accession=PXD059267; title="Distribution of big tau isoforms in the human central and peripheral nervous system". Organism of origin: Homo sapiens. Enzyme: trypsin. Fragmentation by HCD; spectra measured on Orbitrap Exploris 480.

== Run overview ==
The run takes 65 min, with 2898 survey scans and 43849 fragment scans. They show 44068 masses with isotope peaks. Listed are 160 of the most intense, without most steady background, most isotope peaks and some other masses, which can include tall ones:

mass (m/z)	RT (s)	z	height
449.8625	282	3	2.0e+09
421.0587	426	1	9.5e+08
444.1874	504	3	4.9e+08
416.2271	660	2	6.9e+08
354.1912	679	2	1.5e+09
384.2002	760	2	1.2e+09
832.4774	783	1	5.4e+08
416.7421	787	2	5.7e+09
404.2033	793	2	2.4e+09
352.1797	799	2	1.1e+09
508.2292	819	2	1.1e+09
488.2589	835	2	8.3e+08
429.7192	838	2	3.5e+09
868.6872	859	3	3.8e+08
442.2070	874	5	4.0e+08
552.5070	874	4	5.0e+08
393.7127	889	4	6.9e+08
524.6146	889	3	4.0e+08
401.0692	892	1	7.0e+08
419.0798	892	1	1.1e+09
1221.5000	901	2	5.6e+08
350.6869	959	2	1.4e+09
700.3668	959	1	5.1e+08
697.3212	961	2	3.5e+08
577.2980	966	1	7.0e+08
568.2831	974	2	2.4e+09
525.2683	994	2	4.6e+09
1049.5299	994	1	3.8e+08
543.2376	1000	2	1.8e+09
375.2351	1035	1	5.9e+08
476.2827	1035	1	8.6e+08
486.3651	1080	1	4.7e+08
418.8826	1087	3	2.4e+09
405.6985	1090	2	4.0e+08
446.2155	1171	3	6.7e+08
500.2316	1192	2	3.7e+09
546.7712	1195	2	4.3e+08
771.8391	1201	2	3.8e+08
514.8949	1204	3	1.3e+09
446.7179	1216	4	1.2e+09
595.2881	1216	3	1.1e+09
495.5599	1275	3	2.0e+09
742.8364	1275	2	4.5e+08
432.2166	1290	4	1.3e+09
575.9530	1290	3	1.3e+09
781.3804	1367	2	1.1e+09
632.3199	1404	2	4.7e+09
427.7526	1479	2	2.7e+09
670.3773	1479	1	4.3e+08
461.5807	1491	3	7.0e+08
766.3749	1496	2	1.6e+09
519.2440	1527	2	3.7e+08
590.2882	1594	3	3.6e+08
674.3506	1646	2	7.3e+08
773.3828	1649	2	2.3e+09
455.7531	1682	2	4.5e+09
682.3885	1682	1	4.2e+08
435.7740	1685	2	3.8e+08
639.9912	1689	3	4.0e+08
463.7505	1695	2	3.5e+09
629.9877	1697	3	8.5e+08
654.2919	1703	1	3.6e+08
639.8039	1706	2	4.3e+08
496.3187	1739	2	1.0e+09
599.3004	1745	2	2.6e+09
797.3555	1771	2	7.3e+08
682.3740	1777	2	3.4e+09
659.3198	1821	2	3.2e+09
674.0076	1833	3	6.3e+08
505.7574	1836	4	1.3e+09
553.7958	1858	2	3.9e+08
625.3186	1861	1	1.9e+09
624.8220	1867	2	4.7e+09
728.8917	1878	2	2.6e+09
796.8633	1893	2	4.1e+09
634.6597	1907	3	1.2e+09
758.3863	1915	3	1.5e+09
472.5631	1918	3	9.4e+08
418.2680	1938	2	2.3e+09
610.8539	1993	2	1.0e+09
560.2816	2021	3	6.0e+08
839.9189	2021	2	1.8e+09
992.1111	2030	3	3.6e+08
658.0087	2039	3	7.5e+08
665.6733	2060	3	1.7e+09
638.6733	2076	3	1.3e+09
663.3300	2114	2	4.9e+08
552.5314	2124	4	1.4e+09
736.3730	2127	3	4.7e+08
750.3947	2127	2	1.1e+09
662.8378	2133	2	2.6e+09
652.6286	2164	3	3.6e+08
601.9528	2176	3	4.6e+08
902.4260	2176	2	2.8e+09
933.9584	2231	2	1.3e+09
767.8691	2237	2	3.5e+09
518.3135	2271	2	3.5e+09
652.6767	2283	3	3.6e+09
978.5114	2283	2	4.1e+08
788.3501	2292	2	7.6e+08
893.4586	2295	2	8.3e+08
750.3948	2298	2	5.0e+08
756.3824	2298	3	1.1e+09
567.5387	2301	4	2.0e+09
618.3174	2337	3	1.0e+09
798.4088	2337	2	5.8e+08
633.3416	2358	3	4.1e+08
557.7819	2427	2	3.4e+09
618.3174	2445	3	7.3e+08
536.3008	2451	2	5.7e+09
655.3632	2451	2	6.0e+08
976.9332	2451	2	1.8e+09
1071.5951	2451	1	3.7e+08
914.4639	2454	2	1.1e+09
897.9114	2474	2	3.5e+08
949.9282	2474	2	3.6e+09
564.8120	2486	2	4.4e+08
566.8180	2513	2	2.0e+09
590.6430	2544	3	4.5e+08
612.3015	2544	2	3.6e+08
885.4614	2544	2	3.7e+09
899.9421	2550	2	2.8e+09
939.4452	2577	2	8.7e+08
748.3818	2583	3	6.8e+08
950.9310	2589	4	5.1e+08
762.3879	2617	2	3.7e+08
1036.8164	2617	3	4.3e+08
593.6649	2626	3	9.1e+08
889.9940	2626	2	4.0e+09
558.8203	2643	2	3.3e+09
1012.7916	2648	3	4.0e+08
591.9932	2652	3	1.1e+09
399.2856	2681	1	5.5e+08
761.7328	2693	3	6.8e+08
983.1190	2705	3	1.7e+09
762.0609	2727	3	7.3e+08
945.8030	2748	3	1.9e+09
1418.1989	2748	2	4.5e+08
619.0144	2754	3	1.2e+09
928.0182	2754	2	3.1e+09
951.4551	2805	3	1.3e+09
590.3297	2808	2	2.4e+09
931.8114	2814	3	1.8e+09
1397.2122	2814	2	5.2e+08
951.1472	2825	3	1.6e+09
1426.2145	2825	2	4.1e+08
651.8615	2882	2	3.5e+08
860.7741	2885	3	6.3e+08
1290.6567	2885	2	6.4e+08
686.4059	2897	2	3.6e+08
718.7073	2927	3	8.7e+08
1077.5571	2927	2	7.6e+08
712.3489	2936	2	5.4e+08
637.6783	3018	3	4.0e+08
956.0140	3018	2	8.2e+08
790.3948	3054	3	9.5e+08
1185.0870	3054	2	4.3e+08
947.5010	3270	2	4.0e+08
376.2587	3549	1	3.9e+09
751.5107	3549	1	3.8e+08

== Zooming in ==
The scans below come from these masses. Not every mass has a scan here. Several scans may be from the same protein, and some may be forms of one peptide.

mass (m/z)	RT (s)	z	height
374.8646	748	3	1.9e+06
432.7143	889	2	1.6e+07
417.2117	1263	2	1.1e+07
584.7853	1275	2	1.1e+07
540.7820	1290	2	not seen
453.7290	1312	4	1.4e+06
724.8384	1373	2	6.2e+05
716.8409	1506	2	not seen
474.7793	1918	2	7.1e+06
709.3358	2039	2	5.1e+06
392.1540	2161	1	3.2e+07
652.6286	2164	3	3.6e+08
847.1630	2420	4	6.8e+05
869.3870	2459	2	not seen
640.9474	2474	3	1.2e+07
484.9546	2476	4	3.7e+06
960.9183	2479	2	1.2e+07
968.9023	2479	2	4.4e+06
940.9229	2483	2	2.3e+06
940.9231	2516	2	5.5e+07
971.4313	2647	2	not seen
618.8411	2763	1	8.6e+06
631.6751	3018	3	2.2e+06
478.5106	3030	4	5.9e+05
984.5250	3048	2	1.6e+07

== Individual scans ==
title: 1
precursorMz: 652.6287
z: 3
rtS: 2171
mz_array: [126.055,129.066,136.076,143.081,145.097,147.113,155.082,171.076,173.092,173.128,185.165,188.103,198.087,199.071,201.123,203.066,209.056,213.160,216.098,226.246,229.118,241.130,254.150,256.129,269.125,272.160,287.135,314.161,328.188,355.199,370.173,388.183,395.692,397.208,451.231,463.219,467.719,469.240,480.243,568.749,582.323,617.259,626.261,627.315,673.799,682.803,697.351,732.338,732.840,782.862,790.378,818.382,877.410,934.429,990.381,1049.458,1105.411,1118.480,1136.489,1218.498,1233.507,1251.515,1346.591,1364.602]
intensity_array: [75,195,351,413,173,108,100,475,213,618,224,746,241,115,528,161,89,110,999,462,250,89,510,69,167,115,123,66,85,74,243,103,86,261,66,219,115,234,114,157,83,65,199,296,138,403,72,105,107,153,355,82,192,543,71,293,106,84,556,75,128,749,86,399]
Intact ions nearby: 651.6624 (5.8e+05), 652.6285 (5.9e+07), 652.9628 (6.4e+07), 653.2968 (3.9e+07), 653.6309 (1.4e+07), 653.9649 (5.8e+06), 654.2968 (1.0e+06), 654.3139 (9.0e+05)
Candidates, best first:
* NTATVLDSDGSYFM[Carbamidomethyl]YSK - 0.40
Peak annotations: Imm-Y at 136.076; y1 at 147.113; a2 at 188.103; b2-H2O at 198.087; b2-NH3 at 199.071; b2 at 216.098; int. ATV-H2O at 254.150; b3-H2O at 269.125; int. ATV at 272.160; b3 at 287.135; int. VLD at 328.188; b4-H2O at 370.173; b4 at 388.183; y3 at 397.208; b5-H2O at 469.240; b6-H2O at 582.323; b7-H2O at 697.351; y5 at 732.338

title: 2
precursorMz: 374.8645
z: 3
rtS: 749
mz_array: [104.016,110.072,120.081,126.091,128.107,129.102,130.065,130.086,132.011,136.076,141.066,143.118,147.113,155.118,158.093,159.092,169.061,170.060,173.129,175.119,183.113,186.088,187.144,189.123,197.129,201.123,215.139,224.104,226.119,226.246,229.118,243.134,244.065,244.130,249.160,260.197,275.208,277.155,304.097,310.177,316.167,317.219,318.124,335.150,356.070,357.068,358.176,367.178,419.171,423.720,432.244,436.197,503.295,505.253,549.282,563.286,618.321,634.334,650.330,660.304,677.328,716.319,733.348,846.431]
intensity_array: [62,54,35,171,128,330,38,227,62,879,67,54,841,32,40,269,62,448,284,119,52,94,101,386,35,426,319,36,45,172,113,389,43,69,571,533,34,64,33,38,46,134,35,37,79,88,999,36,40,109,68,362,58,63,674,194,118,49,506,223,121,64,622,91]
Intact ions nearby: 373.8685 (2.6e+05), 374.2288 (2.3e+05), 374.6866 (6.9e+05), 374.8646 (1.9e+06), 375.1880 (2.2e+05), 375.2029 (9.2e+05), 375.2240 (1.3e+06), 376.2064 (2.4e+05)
Candidates, best first:
* IYIDDNNKK - 0.99
Peak annotations: y1-H2O at 129.102; y1-NH3 at 130.086; Imm-Y at 136.076; y1 at 147.113; a2 at 249.160; y2 at 275.208; b2 at 277.155; y6-H2O^2 at 358.176; y6^2 at 367.178; y7^2 at 423.720; y4 at 503.295; y8^2 at 505.253; y5 at 618.321; b6-H2O at 716.319; y6 at 733.348; y7 at 846.431
Apparently also in the isolation window: ANMDGLK/2 at m/z 374.69, with b2 at 186.088; y2 at 260.197; y3 at 317.219; y4 at 432.244; y5 at 563.286; y6 at 677.328

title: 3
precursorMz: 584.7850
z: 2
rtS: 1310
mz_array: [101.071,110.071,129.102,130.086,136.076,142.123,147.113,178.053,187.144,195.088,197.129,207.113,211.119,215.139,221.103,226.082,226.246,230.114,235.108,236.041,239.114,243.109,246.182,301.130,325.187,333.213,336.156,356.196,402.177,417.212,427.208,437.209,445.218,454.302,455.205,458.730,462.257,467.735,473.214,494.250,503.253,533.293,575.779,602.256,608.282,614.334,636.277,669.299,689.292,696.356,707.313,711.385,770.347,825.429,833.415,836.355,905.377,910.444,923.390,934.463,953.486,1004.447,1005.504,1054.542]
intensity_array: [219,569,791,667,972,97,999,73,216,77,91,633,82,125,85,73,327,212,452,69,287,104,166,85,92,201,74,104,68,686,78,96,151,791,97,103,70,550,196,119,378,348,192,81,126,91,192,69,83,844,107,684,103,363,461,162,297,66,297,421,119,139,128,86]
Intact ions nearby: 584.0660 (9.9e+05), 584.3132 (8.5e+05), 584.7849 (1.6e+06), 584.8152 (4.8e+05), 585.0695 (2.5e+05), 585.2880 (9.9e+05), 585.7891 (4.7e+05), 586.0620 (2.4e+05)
Candidates, best first:
* YATHYAESVK - 0.99
Peak annotations: Imm-H at 110.071; y1-H2O at 129.102; y1-NH3 at 130.086; Imm-Y at 136.076; y1 at 147.113; a2 at 207.113; int. TH-CO at 211.119; int. TH-H2O at 221.103; b2 at 235.108; int. TH at 239.114; y2 at 246.182; int. HY at 301.130; y3 at 333.213; b3 at 336.156; int. THY at 402.177; y7^2 at 417.212; a4 at 445.218; b4-H2O at 455.205; y8-H2O^2 at 458.730; y4 at 462.257; y8^2 at 467.735; b4 at 473.214; y9-H2O^2 at 494.250; y9^2 at 503.253; y5 at 533.293; precursor-H2O^2 at 575.779; a5 at 608.282; b5 at 636.277; y6 at 696.356; b6 at 707.313; y7 at 833.415; b7 at 836.355; b8-H2O at 905.377; b8 at 923.390; y8 at 934.463; b9-H2O at 1004.447; y9 at 1005.504

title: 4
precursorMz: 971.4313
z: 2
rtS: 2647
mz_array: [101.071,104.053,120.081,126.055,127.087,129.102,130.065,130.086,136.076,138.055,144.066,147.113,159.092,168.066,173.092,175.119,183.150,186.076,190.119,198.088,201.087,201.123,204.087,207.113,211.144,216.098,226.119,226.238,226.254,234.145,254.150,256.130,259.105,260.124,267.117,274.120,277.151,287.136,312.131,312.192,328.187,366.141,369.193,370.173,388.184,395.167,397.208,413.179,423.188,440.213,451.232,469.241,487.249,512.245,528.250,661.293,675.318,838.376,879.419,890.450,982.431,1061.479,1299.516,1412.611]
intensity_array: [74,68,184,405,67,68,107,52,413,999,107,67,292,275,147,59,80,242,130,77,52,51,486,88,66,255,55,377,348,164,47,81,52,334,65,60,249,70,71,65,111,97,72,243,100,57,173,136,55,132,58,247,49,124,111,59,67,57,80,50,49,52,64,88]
Candidates, best first: unassigned

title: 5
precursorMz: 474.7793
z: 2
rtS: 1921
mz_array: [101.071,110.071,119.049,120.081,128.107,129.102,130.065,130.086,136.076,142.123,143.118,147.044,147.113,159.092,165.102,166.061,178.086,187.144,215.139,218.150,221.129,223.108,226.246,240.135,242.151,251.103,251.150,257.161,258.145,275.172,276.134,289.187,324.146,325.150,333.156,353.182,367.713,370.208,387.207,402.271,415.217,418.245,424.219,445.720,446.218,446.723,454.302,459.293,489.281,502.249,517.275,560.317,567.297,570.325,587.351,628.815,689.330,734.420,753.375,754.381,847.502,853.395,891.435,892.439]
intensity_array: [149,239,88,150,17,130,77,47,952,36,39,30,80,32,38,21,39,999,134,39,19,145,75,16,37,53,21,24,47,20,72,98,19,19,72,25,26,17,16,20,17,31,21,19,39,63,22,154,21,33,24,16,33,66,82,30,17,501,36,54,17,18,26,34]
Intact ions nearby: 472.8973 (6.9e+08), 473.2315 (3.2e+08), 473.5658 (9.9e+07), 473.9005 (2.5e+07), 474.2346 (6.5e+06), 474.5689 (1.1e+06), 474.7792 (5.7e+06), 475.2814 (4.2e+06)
Candidates, best first:
* TIFQGIAAK - 0.99
Peak annotations: Imm-Q at 101.071; Imm-F at 120.081; y1-H2O at 129.102; y1-NH3 at 130.086; y1 at 147.113; a2 at 187.144; b2 at 215.139; y2 at 218.150; int. GIA at 242.151; int. FQ at 276.134; y3 at 289.187; int. FQG at 333.156; y7^2 at 367.713; int. QGIA at 370.208; y4 at 402.271; y5 at 459.293; y6-NH3 at 570.325; y6 at 587.351; y7 at 734.420; y8 at 847.502

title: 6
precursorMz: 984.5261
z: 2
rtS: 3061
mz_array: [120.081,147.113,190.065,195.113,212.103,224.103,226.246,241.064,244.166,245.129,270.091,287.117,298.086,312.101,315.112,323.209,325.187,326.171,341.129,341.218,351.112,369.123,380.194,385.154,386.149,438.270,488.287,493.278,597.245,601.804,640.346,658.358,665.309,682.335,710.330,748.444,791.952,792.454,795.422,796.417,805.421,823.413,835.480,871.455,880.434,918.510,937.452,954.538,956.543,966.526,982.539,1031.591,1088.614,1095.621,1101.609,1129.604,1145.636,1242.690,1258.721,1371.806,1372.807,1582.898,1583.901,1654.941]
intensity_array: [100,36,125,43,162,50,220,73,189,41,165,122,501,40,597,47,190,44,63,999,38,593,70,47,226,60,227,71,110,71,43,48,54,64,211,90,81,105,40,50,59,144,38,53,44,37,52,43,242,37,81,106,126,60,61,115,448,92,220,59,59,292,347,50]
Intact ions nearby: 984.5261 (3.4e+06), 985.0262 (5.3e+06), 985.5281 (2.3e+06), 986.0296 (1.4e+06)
Candidates, best first:
* [Carbamidomethyl]-C[Carbamidomethyl]PAPNLLGGPSVFIFPPK - 0.70
Peak annotations: Imm-F at 120.081; y1 at 147.113; a1 at 190.065; int. PP at 195.113; int. PN at 212.103; y2 at 244.166; int. FP at 245.129; a2 at 287.117; b2 at 315.112; y3-H2O at 323.209; int. PNL at 325.187; y3 at 341.218; int. PAPN at 380.194; b3 at 386.149; int. PNLL at 438.270; y4 at 488.287; int. PAPNL at 493.278; b5 at 597.245; a6 at 682.335; b6 at 710.330; y6 at 748.444; y15^2 at 791.952; y15^2 isotope at 792.454; a7 at 795.422; b7 at 823.413; b8 at 880.434; b9 at 937.452; y9 at 1031.591; y10 at 1088.614; y11 at 1145.636; y12 at 1258.721; y13 at 1371.806; y13 isotope at 1372.807; y15 at 1582.898; y15 isotope at 1583.901

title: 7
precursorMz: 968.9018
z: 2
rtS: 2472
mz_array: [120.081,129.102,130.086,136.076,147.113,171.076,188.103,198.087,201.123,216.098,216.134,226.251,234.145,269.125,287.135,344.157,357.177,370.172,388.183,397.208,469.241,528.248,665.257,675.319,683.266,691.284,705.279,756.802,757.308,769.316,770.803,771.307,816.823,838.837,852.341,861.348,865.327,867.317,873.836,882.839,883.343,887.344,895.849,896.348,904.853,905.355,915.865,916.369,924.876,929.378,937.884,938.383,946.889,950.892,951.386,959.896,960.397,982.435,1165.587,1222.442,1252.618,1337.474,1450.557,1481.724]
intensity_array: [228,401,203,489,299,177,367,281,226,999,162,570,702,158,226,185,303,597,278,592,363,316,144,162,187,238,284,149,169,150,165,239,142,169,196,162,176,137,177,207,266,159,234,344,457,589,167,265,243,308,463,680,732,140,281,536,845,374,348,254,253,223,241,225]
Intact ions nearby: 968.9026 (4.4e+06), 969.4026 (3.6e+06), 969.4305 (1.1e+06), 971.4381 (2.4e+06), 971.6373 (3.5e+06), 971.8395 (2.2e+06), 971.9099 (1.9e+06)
Candidates, best first:
* NTATVLDSDGSYFMYSK + a calcium ion in place of two protons (+37.947 Da) (site open) - 0.90
Peak annotations: Imm-F at 120.081; y1-H2O at 129.102; y1-NH3 at 130.086; Imm-Y at 136.076; y1 at 147.113; a2 at 188.103; b2-H2O at 198.087; int. TV at 201.123; b2 at 216.098; y2-H2O at 216.134; y2 at 234.145; b3-H2O at 269.125; b3 at 287.135; b4-H2O at 370.172; b4 at 388.183; y3 at 397.208; b5-H2O at 469.241; y4 at 528.248; y5 at 675.319; precursor-H2O^2 at 959.896; precursor-NH3^2 at 960.397; y8 at 982.435; y11 at 1337.474; y12 at 1450.557

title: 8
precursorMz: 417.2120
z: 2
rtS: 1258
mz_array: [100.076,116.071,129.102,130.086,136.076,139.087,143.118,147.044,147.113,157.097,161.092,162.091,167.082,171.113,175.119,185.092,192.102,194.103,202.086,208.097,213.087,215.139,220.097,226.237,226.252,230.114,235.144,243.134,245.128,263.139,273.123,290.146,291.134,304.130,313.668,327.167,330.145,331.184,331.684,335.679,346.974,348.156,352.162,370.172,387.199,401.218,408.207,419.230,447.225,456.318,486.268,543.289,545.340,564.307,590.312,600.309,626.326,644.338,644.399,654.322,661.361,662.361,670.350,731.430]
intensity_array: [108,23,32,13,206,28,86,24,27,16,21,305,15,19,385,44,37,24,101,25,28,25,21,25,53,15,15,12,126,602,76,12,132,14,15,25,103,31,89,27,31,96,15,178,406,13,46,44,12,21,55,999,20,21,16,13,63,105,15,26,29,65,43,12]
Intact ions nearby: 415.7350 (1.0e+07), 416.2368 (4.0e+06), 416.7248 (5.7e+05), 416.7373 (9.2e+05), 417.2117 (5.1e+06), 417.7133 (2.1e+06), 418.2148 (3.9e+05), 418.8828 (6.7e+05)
Candidates, best first:
* [Delta:H(2)C(2)]-YTGVPDR - 0.85
Peak annotations: int. GV-CO at 129.102; Imm-Y at 136.076; int. GV at 157.097; a1 at 162.091; y1 at 175.119; int. PD-CO at 185.092; int. PD at 213.087; a2 at 263.139; b2-H2O at 273.123; y2 at 290.146; b2 at 291.134; y6-H2O^2 at 313.668; b3-H2O at 330.145; b3 at 348.156; y3-NH3 at 370.172; y3 at 387.199; precursor-H2O^2 at 408.207; a4 at 419.230; b4 at 447.225; y4 at 486.268; y5 at 543.289; y6-H2O at 626.326; y6 at 644.338

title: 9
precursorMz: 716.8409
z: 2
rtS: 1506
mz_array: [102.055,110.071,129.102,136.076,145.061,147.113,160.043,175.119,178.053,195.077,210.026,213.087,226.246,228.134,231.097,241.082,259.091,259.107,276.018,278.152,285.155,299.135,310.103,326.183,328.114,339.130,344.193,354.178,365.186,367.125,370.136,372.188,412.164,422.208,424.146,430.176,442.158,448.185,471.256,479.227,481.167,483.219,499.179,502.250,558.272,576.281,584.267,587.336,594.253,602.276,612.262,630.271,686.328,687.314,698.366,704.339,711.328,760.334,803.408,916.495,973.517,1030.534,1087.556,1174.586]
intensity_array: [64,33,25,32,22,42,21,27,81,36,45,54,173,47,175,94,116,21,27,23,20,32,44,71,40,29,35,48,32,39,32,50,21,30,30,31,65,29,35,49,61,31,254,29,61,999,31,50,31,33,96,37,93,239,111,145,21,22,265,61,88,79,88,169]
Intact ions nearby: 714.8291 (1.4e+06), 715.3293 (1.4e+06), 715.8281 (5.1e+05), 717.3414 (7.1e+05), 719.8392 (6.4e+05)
Candidates, best first:
* EESGGGLVQPGGSMK - 0.99
Peak annotations: a1 at 102.055; y1-H2O at 129.102; int. SG at 145.061; y1 at 147.113; int. VQ at 228.134; a2 at 231.097; b2-H2O at 241.082; b2 at 259.091; y2 at 278.152; int. GGGL at 285.155; int. PGGS at 299.135; b3-H2O at 328.114; y3 at 365.186; y4 at 422.208; int. PGGSM at 430.176; b5-H2O at 442.158; y5 at 479.227; b6-H2O at 499.179; y6-H2O at 558.272; y6 at 576.281; a7 at 602.276; b7-H2O at 612.262; b7 at 630.271; y7-H2O at 686.328; y7-NH3 at 687.314; y7 at 704.339; b8-H2O at 711.328; y8 at 803.408; y9 at 916.495; y10 at 973.517; y11 at 1030.534; y12 at 1087.556; y13 at 1174.586

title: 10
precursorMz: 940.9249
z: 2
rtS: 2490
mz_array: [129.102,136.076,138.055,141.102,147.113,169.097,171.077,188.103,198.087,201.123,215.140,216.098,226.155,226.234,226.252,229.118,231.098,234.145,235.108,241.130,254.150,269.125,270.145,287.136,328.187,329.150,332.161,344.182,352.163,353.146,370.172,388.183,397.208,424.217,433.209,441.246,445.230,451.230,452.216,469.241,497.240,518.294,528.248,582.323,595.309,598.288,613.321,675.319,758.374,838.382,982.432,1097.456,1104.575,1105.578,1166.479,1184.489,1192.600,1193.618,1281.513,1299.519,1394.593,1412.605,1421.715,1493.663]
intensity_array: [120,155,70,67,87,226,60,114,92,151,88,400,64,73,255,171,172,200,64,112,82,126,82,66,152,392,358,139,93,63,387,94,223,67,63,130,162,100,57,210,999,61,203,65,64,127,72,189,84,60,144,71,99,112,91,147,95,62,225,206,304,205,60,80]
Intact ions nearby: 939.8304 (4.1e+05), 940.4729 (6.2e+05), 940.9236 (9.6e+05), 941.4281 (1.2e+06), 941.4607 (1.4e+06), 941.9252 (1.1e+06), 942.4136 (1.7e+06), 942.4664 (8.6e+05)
Compared with scan 7, the neutral mass is about 55.95 Da lighter. The peaks in common include scan 7's b2, b3, y1, y2, y3, y4, y5 and y8.
Candidates, best first:
* NTAT[Dehydrated]VLDSDGSYFMYSK - 0.90
Peak annotations: y1-H2O at 129.102; Imm-Y at 136.076; y1 at 147.113; a2 at 188.103; b2-H2O at 198.087; int. LD-CO at 201.123; b2 at 216.098; int. LD at 229.118; y2 at 234.145; int. AT[Dehydrated]V at 254.150; b3-H2O at 269.125; b3 at 287.136; int. VLD at 328.187; b4-H2O at 352.163; b4-NH3 at 353.146; b4 at 370.172; y3 at 397.208; a5 at 441.246; b5-H2O at 451.230; b5-NH3 at 452.216; b5 at 469.241; y4 at 528.248; b6 at 582.323; y5 at 675.319; y6 at 838.382; y8 at 982.432; y9 at 1097.456; y10-H2O at 1166.479; y10 at 1184.489; y11-H2O at 1281.513; y11 at 1299.519; y12-H2O at 1394.593; y12 at 1412.605; y13-H2O at 1493.663

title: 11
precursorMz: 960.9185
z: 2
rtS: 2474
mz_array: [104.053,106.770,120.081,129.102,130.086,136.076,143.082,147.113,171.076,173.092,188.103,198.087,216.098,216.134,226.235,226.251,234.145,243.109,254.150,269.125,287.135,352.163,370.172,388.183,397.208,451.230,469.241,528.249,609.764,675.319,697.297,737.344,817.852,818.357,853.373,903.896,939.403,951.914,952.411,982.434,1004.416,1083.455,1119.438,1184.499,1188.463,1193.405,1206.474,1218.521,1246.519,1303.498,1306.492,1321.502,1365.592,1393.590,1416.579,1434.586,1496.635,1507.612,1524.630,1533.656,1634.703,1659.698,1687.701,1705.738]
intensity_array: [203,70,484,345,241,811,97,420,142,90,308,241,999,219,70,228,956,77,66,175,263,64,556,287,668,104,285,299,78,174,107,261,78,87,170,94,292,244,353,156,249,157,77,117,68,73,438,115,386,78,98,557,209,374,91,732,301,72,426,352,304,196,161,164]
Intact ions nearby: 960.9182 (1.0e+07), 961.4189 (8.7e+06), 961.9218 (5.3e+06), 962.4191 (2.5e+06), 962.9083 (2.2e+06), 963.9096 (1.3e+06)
Compared with scan 7, the neutral mass is about 15.97 Da lighter. Shared peaks include scan 7's b3, b4, y1, y2, y3, y4, y5 and y8. Moved by the same mass: scan 7's y11 to 1321.502, y12 to 1434.586.
Candidates, best first:
* NTATVLDSDGSYFMYSK with a sodium ion in place of a proton (+21.982 Da) (unlocalised) - 0.90
Peak annotations: Imm-M at 104.053; Imm-F at 120.081; y1-H2O at 129.102; y1-NH3 at 130.086; Imm-Y at 136.076; y1 at 147.113; int. TA at 173.092; a2 at 188.103; b2-H2O at 198.087; b2 at 216.098; y2-H2O at 216.134; y2 at 234.145; b3-H2O at 269.125; b3 at 287.135; b4-H2O at 370.172; b4 at 388.183; y3 at 397.208; b5-H2O at 469.241; y4 at 528.249; y5 at 675.319; b7 at 737.344; y14^2 at 817.852; y14^2 isotope at 818.357; y15^2 at 853.373; y16^2 at 903.896; b9 at 939.403; precursor-H2O^2 at 951.914; precursor-NH3^2 at 952.411; y8 at 982.434; b11 at 1083.455; y10 at 1184.499; a12 at 1218.521; b12 at 1246.519; y11-H2O at 1303.498; y11 at 1321.502; a13 at 1365.592; b13 at 1393.590; y12-H2O at 1416.579; y12 at 1434.586; a14 at 1496.635; b14-NH3 at 1507.612; b14 at 1524.630; y13 at 1533.656; y14 at 1634.703; a15 at 1659.698; b15 at 1687.701; y15 at 1705.738

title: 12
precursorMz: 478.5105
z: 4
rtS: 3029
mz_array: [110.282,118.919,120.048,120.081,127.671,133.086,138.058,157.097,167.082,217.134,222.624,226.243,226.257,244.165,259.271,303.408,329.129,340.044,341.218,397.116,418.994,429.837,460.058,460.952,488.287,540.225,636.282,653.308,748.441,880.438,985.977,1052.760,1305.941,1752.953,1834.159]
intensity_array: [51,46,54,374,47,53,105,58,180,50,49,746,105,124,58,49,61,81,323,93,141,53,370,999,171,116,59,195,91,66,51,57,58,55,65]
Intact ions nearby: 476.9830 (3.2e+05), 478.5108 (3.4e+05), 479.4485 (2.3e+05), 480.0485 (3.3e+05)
Candidates, best first:
* C[Carbamidomethyl]PAPNLLGGPSVFIFPPK - 0.90
Peak annotations: Imm-F at 120.081; y2 at 244.165; b3 at 329.129; y3 at 341.218; y4 at 488.287; b5 at 540.225; b6-NH3 at 636.282; b6 at 653.308; y6 at 748.441; b9 at 880.438

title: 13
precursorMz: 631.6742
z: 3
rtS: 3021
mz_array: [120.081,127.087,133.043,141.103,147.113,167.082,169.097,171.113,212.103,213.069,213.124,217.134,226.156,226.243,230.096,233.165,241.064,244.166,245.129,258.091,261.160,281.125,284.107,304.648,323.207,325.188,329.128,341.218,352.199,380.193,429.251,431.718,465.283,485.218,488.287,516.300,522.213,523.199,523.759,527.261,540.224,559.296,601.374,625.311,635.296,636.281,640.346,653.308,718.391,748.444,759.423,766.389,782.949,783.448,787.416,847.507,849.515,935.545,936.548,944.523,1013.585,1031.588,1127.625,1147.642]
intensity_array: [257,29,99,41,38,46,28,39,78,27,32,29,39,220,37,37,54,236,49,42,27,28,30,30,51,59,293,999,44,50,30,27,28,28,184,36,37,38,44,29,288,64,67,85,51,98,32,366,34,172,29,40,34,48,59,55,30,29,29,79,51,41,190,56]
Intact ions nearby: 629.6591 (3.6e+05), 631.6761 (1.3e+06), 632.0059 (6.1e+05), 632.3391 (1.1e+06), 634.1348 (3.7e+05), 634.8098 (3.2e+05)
Candidates, best first: unknown

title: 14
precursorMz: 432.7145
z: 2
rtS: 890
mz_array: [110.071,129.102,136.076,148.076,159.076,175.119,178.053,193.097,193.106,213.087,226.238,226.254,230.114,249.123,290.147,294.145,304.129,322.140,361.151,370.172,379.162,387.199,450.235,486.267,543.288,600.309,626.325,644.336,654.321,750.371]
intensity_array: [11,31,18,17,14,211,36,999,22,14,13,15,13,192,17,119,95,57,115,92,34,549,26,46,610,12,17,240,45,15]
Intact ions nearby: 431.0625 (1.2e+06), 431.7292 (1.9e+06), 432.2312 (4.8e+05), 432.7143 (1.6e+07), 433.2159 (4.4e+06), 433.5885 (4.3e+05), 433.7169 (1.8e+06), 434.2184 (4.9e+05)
Compared with scan 8, the neutral mass is about 31.00 Da heavier. Shared peaks include that scan's y1, y2, y3, y4, y5 and y6. Shifted by that mass: scan 8's b2 to 322.140, b3 to 379.162.
Candidates, best first:
* [Carbamidomethyl]-YTGVPDR - 0.85
Peak annotations: Imm-Y at 136.076; int. TG at 159.076; y1 at 175.119; a1 at 193.097; int. PD at 213.087; y2 at 290.147; a2 at 294.145; b2-H2O at 304.129; b2 at 322.140; b3-H2O at 361.151; y3-NH3 at 370.172; b3 at 379.162; y3 at 387.199; y4 at 486.267; y5 at 543.288; y6-H2O at 626.325; y6 at 644.336

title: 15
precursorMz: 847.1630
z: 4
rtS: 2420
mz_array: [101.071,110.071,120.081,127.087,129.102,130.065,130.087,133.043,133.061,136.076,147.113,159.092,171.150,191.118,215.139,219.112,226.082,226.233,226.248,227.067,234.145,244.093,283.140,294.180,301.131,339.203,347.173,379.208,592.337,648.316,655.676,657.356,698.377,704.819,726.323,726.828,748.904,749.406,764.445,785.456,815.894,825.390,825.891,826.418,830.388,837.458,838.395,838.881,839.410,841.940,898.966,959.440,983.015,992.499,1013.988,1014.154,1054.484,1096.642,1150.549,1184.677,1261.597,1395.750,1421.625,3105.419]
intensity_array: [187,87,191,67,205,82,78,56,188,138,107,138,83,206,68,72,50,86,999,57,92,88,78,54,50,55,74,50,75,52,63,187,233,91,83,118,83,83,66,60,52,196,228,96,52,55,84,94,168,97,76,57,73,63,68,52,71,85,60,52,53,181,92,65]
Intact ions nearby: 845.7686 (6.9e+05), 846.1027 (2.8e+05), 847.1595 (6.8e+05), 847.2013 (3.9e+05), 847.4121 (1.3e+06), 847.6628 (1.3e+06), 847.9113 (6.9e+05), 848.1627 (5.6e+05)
Candidates, best first:
* AFQYVETHGEVC[Carbamidomethyl]PANWTPDSPTIKPSPAASK - 0.99
Peak annotations: Imm-Q at 101.071; Imm-H at 110.071; Imm-F at 120.081; y1-H2O at 129.102; y1-NH3 at 130.087; Imm-C(cam) at 133.043; Imm-Y at 136.076; y1 at 147.113; Imm-W at 159.092; a2 at 191.118; b2 at 219.112; y2 at 234.145; int. PAN at 283.140; b3 at 347.173; y12^2 at 592.337; y19^3 at 655.676; y7 at 657.356; y14^2 at 698.377; y15^2 at 748.904; y15^2 isotope at 749.406; y8 at 785.456; b7 at 839.410; y16^2 at 841.940; y17^2 at 898.966; b8-NH3 at 959.440; y19^2 at 983.015; y11 at 1096.642; b11 at 1261.597; y14 at 1395.750; b12 at 1421.625

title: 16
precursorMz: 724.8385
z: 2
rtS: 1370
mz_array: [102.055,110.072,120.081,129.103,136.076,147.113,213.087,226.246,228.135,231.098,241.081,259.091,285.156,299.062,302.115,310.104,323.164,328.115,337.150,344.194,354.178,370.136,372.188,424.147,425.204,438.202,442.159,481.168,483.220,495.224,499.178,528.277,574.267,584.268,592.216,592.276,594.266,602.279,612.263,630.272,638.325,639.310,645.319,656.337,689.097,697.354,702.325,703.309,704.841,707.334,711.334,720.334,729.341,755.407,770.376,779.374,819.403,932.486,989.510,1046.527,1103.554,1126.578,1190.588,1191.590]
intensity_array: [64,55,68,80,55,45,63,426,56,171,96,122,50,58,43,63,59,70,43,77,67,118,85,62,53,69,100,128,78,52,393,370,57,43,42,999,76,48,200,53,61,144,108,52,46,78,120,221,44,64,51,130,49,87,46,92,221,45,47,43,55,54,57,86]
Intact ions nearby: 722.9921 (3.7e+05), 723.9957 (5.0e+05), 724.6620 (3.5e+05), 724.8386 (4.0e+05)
Against scan 9, the neutral mass is about 16.00 Da heavier. Shared peaks include scan 9's b2, b7 and y1. Moved by the same mass: that scan's y4 to 438.202, y5 to 495.224, y6 to 592.276, y7 to 720.334, y8 to 819.403.
Candidates, best first:
* EESGGGLVQPGGSM[Oxidation]K - 0.95
Peak annotations: a1 at 102.055; y1-H2O at 129.103; y1 at 147.113; int. VQ at 228.135; a2 at 231.098; b2-H2O at 241.081; b2 at 259.091; int. GGGL at 285.156; b3-H2O at 328.115; y4 at 438.202; b5-H2O at 442.159; y5 at 495.224; b6-H2O at 499.178; y6-CH4SO at 528.277; y6-H2O at 574.267; y6 at 592.276; a7 at 602.279; b7-H2O at 612.263; b7 at 630.272; y7-CH4SO at 656.337; y7-H2O at 702.325; y7-NH3 at 703.309; b8-H2O at 711.334; y7 at 720.334; b8 at 729.341; y8-CH4SO at 755.407; y8 at 819.403; y9 at 932.486; y10 at 989.510; y11 at 1046.527; y12 at 1103.554; y13-CH4SO at 1126.578; y13 at 1190.588

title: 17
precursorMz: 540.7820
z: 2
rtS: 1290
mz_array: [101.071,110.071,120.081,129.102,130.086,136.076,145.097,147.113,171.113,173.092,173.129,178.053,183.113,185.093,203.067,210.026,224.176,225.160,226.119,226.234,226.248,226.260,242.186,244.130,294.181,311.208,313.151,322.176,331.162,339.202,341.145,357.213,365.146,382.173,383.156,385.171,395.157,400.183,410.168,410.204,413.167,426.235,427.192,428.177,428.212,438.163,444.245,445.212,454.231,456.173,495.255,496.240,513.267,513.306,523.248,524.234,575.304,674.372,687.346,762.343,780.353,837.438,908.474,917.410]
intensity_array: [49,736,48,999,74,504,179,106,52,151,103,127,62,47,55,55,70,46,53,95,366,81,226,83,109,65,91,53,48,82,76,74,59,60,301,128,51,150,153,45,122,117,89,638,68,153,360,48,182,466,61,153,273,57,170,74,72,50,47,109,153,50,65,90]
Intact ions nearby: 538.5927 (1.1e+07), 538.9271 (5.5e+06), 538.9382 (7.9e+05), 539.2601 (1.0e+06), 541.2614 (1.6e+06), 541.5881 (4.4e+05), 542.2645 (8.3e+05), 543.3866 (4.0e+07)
Candidates, best first:
* KDLSLDDFK - 0.85
Peak annotations: Imm-F at 120.081; y1-H2O at 129.102; y1-NH3 at 130.086; y1 at 147.113; b2-H2O at 226.119; b2 at 244.130; y2 at 294.181; b3-H2O at 339.202; b3 at 357.213; b4-H2O at 426.235; b4 at 444.245; y4 at 524.234; y7 at 837.438

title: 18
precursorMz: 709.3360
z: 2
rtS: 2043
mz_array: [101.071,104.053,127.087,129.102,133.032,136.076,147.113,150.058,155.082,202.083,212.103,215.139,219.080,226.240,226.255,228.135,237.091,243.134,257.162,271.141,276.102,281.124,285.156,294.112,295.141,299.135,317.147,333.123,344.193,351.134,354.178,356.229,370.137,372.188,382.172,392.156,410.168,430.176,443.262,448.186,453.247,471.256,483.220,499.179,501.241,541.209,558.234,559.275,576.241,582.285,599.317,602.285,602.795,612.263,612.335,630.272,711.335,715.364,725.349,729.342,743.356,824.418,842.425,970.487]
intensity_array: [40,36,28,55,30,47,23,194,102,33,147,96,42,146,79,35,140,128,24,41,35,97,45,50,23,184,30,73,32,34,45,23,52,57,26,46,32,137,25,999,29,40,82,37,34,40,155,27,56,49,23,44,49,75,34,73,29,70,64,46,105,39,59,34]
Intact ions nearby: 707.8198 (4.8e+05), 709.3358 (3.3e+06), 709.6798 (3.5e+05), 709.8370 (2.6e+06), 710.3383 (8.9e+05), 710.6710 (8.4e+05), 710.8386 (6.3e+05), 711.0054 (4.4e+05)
Candidates, best first:
* LEESGGGLVQPGGSM - 0.99
Peak annotations: Imm-Q at 101.071; Imm-M at 104.053; int. PG-CO at 127.087; y1 at 150.058; int. PG at 155.082; int. SGG at 202.083; int. PGG at 212.103; a2 at 215.139; y2-H2O at 219.080; int. VQ at 228.135; y2 at 237.091; b2 at 243.134; y3-H2O at 276.102; int. GGGL at 285.156; y3 at 294.112; int. PGGS at 299.135; y4-H2O at 333.123; y4 at 351.134; y5-H2O at 430.176; y5 at 448.186; y6-H2O at 558.234; y6 at 576.241; b7-H2O at 612.263; b7 at 630.272; a8 at 715.364; b8-H2O at 725.349; b8 at 743.356; b9-H2O at 824.418; b9 at 842.425; b10 at 970.487

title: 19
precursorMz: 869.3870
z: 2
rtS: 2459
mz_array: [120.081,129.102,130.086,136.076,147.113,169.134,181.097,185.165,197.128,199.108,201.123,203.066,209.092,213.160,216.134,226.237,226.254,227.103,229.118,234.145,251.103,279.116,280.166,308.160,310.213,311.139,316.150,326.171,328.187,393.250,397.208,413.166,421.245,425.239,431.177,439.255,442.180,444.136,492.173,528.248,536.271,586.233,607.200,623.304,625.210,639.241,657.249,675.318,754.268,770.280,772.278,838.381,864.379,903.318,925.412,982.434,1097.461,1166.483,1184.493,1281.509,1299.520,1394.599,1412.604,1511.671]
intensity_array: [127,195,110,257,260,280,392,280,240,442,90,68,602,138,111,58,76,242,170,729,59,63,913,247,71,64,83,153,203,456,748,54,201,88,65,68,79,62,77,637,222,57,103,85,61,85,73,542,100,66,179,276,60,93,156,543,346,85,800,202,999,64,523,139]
Candidates, best first:
* EPVLDSDGSYFMYSK - 0.99
Peak annotations: Imm-F at 120.081; y1-H2O at 129.102; y1-NH3 at 130.086; Imm-Y at 136.076; y1 at 147.113; int. PV-CO at 169.134; int. VL-CO at 185.165; int. PV at 197.128; a2 at 199.108; int. LD-CO at 201.123; int. DS at 203.066; b2-H2O at 209.092; int. VL at 213.160; y2-H2O at 216.134; b2 at 227.103; int. LD at 229.118; y2 at 234.145; int. SY at 251.103; int. FM at 279.116; b3-H2O at 308.160; int. PVL at 310.213; int. YF at 311.139; int. LDS at 316.150; b3 at 326.171; int. VLD at 328.187; y3 at 397.208; b4-H2O at 421.245; int. PVLD at 425.239; int. LDSD at 431.177; b4 at 439.255; int. YFM at 442.180; y4 at 528.248; b5-H2O at 536.271; b6-H2O at 623.304; y5 at 675.318; y6 at 838.381; y7 at 925.412; y8 at 982.434; y9 at 1097.461; y10-H2O at 1166.483; y10 at 1184.493; y11-H2O at 1281.509; y11 at 1299.520; y12-H2O at 1394.599; y12 at 1412.604; y13 at 1511.671

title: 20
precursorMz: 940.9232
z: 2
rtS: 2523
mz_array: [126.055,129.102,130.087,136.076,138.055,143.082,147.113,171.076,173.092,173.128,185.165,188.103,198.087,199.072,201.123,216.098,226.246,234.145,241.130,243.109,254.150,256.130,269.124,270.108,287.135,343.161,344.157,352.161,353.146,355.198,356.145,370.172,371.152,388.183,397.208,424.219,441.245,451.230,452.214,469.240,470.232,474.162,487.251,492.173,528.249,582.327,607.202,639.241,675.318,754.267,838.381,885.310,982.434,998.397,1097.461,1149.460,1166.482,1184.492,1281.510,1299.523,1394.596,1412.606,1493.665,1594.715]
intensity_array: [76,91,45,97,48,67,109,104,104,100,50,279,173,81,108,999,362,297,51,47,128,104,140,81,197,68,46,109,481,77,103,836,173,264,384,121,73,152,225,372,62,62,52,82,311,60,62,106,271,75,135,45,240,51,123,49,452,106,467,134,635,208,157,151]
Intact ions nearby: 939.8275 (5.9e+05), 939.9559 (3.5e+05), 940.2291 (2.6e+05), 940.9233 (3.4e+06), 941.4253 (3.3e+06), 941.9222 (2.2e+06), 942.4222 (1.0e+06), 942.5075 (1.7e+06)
The same precursor as scan 10. A modification may sit on another residue here, which would move the fragments between the two sites. The peaks in common include scan 10's y1, y2, y3, y4, y5, y6, y8 and y9.
Candidates, best first:
* NTATVLDS[Dehydrated]DGSYFMYSK - 0.65
* NTATVLD[Dehydrated]SDGSYFMYSK - 0.10
* NTAT[Dehydrated]VLDSDGSYFMYSK - 0.05
The doubt is over which residue is modified.
Peak annotations for the first candidate: y1-H2O at 129.102; y1-NH3 at 130.087; Imm-Y at 136.076; y1 at 147.113; int. TA at 173.092; int. TV-CO at 173.128; a2 at 188.103; b2-H2O at 198.087; b2-NH3 at 199.072; int. TV at 201.123; b2 at 216.098; y2 at 234.145; b3-H2O at 269.124; b3-NH3 at 270.108; b3 at 287.135; b4-H2O at 370.172; b4-NH3 at 371.152; b4 at 388.183; y3 at 397.208; b5-H2O at 469.240; b5 at 487.251; y4 at 528.249; b6-H2O at 582.327; y5 at 675.318; y6 at 838.381; y8 at 982.434; y9 at 1097.461; y10-NH3 at 1149.460; y10 at 1166.482; y11 at 1281.510; y12 at 1394.596; y13 at 1493.665; y14 at 1594.715

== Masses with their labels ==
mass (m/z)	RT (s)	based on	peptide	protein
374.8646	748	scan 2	IYIDDNNKK	PIP4K2A
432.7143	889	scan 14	[Carbamidomethyl]-YTGVPDR	-
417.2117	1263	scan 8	[Delta:H(2)C(2)]-YTGVPDR	-
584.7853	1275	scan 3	YATHYAESVK	-
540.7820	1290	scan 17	KDLSLDDFK	PRDX3
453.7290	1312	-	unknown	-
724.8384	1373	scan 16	EESGGGLVQPGGSM[Oxidation]K	-
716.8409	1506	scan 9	EESGGGLVQPGGSMK	-
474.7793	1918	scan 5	TIFQGIAAK	PGD
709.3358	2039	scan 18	LEESGGGLVQPGGSM	-
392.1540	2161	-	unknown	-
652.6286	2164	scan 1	NTATVLDSDGSYFM[Carbamidomethyl]YSK (only a guess)	-
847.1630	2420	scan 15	AFQYVETHGEVC[Carbamidomethyl]PANWTPDSPTIKPSPAASK	PRDX3
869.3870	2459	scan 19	EPVLDSDGSYFMYSK	-
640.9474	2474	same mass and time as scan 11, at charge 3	NTATVLDSDGSYFMYSK with a sodium ion in place of a proton (+21.982 Da) (unlocalised)	-
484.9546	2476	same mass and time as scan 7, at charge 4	NTATVLDSDGSYFMYSK with a calcium ion in place of two protons (+37.947 Da) (unlocalised)	-
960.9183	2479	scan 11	NTATVLDSDGSYFMYSK plus a sodium ion in place of a proton (+21.982 Da), site not determined	-
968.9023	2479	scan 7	NTATVLDSDGSYFMYSK with a calcium ion in place of two protons (+37.947 Da); the site is not settled	-
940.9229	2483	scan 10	NTAT[Dehydrated]VLDSDGSYFMYSK	-
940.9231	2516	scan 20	NTATVLDS[Dehydrated]DGSYFMYSK (site uncertain)	-
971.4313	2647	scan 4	unknown	-
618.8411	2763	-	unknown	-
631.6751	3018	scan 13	unknown	-
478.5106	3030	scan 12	C[Carbamidomethyl]PAPNLLGGPSVFIFPPK	-
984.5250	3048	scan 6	[Carbamidomethyl]-C[Carbamidomethyl]PAPNLLGGPSVFIFPPK (uncertain)	-

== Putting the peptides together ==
- Scans 15 and 17: 2 peptides of Thioredoxin-dependent peroxide reductase, mitochondrial (PRDX3, P30048). These scans cover residues 83-91 and 218-248 of its 256 residues.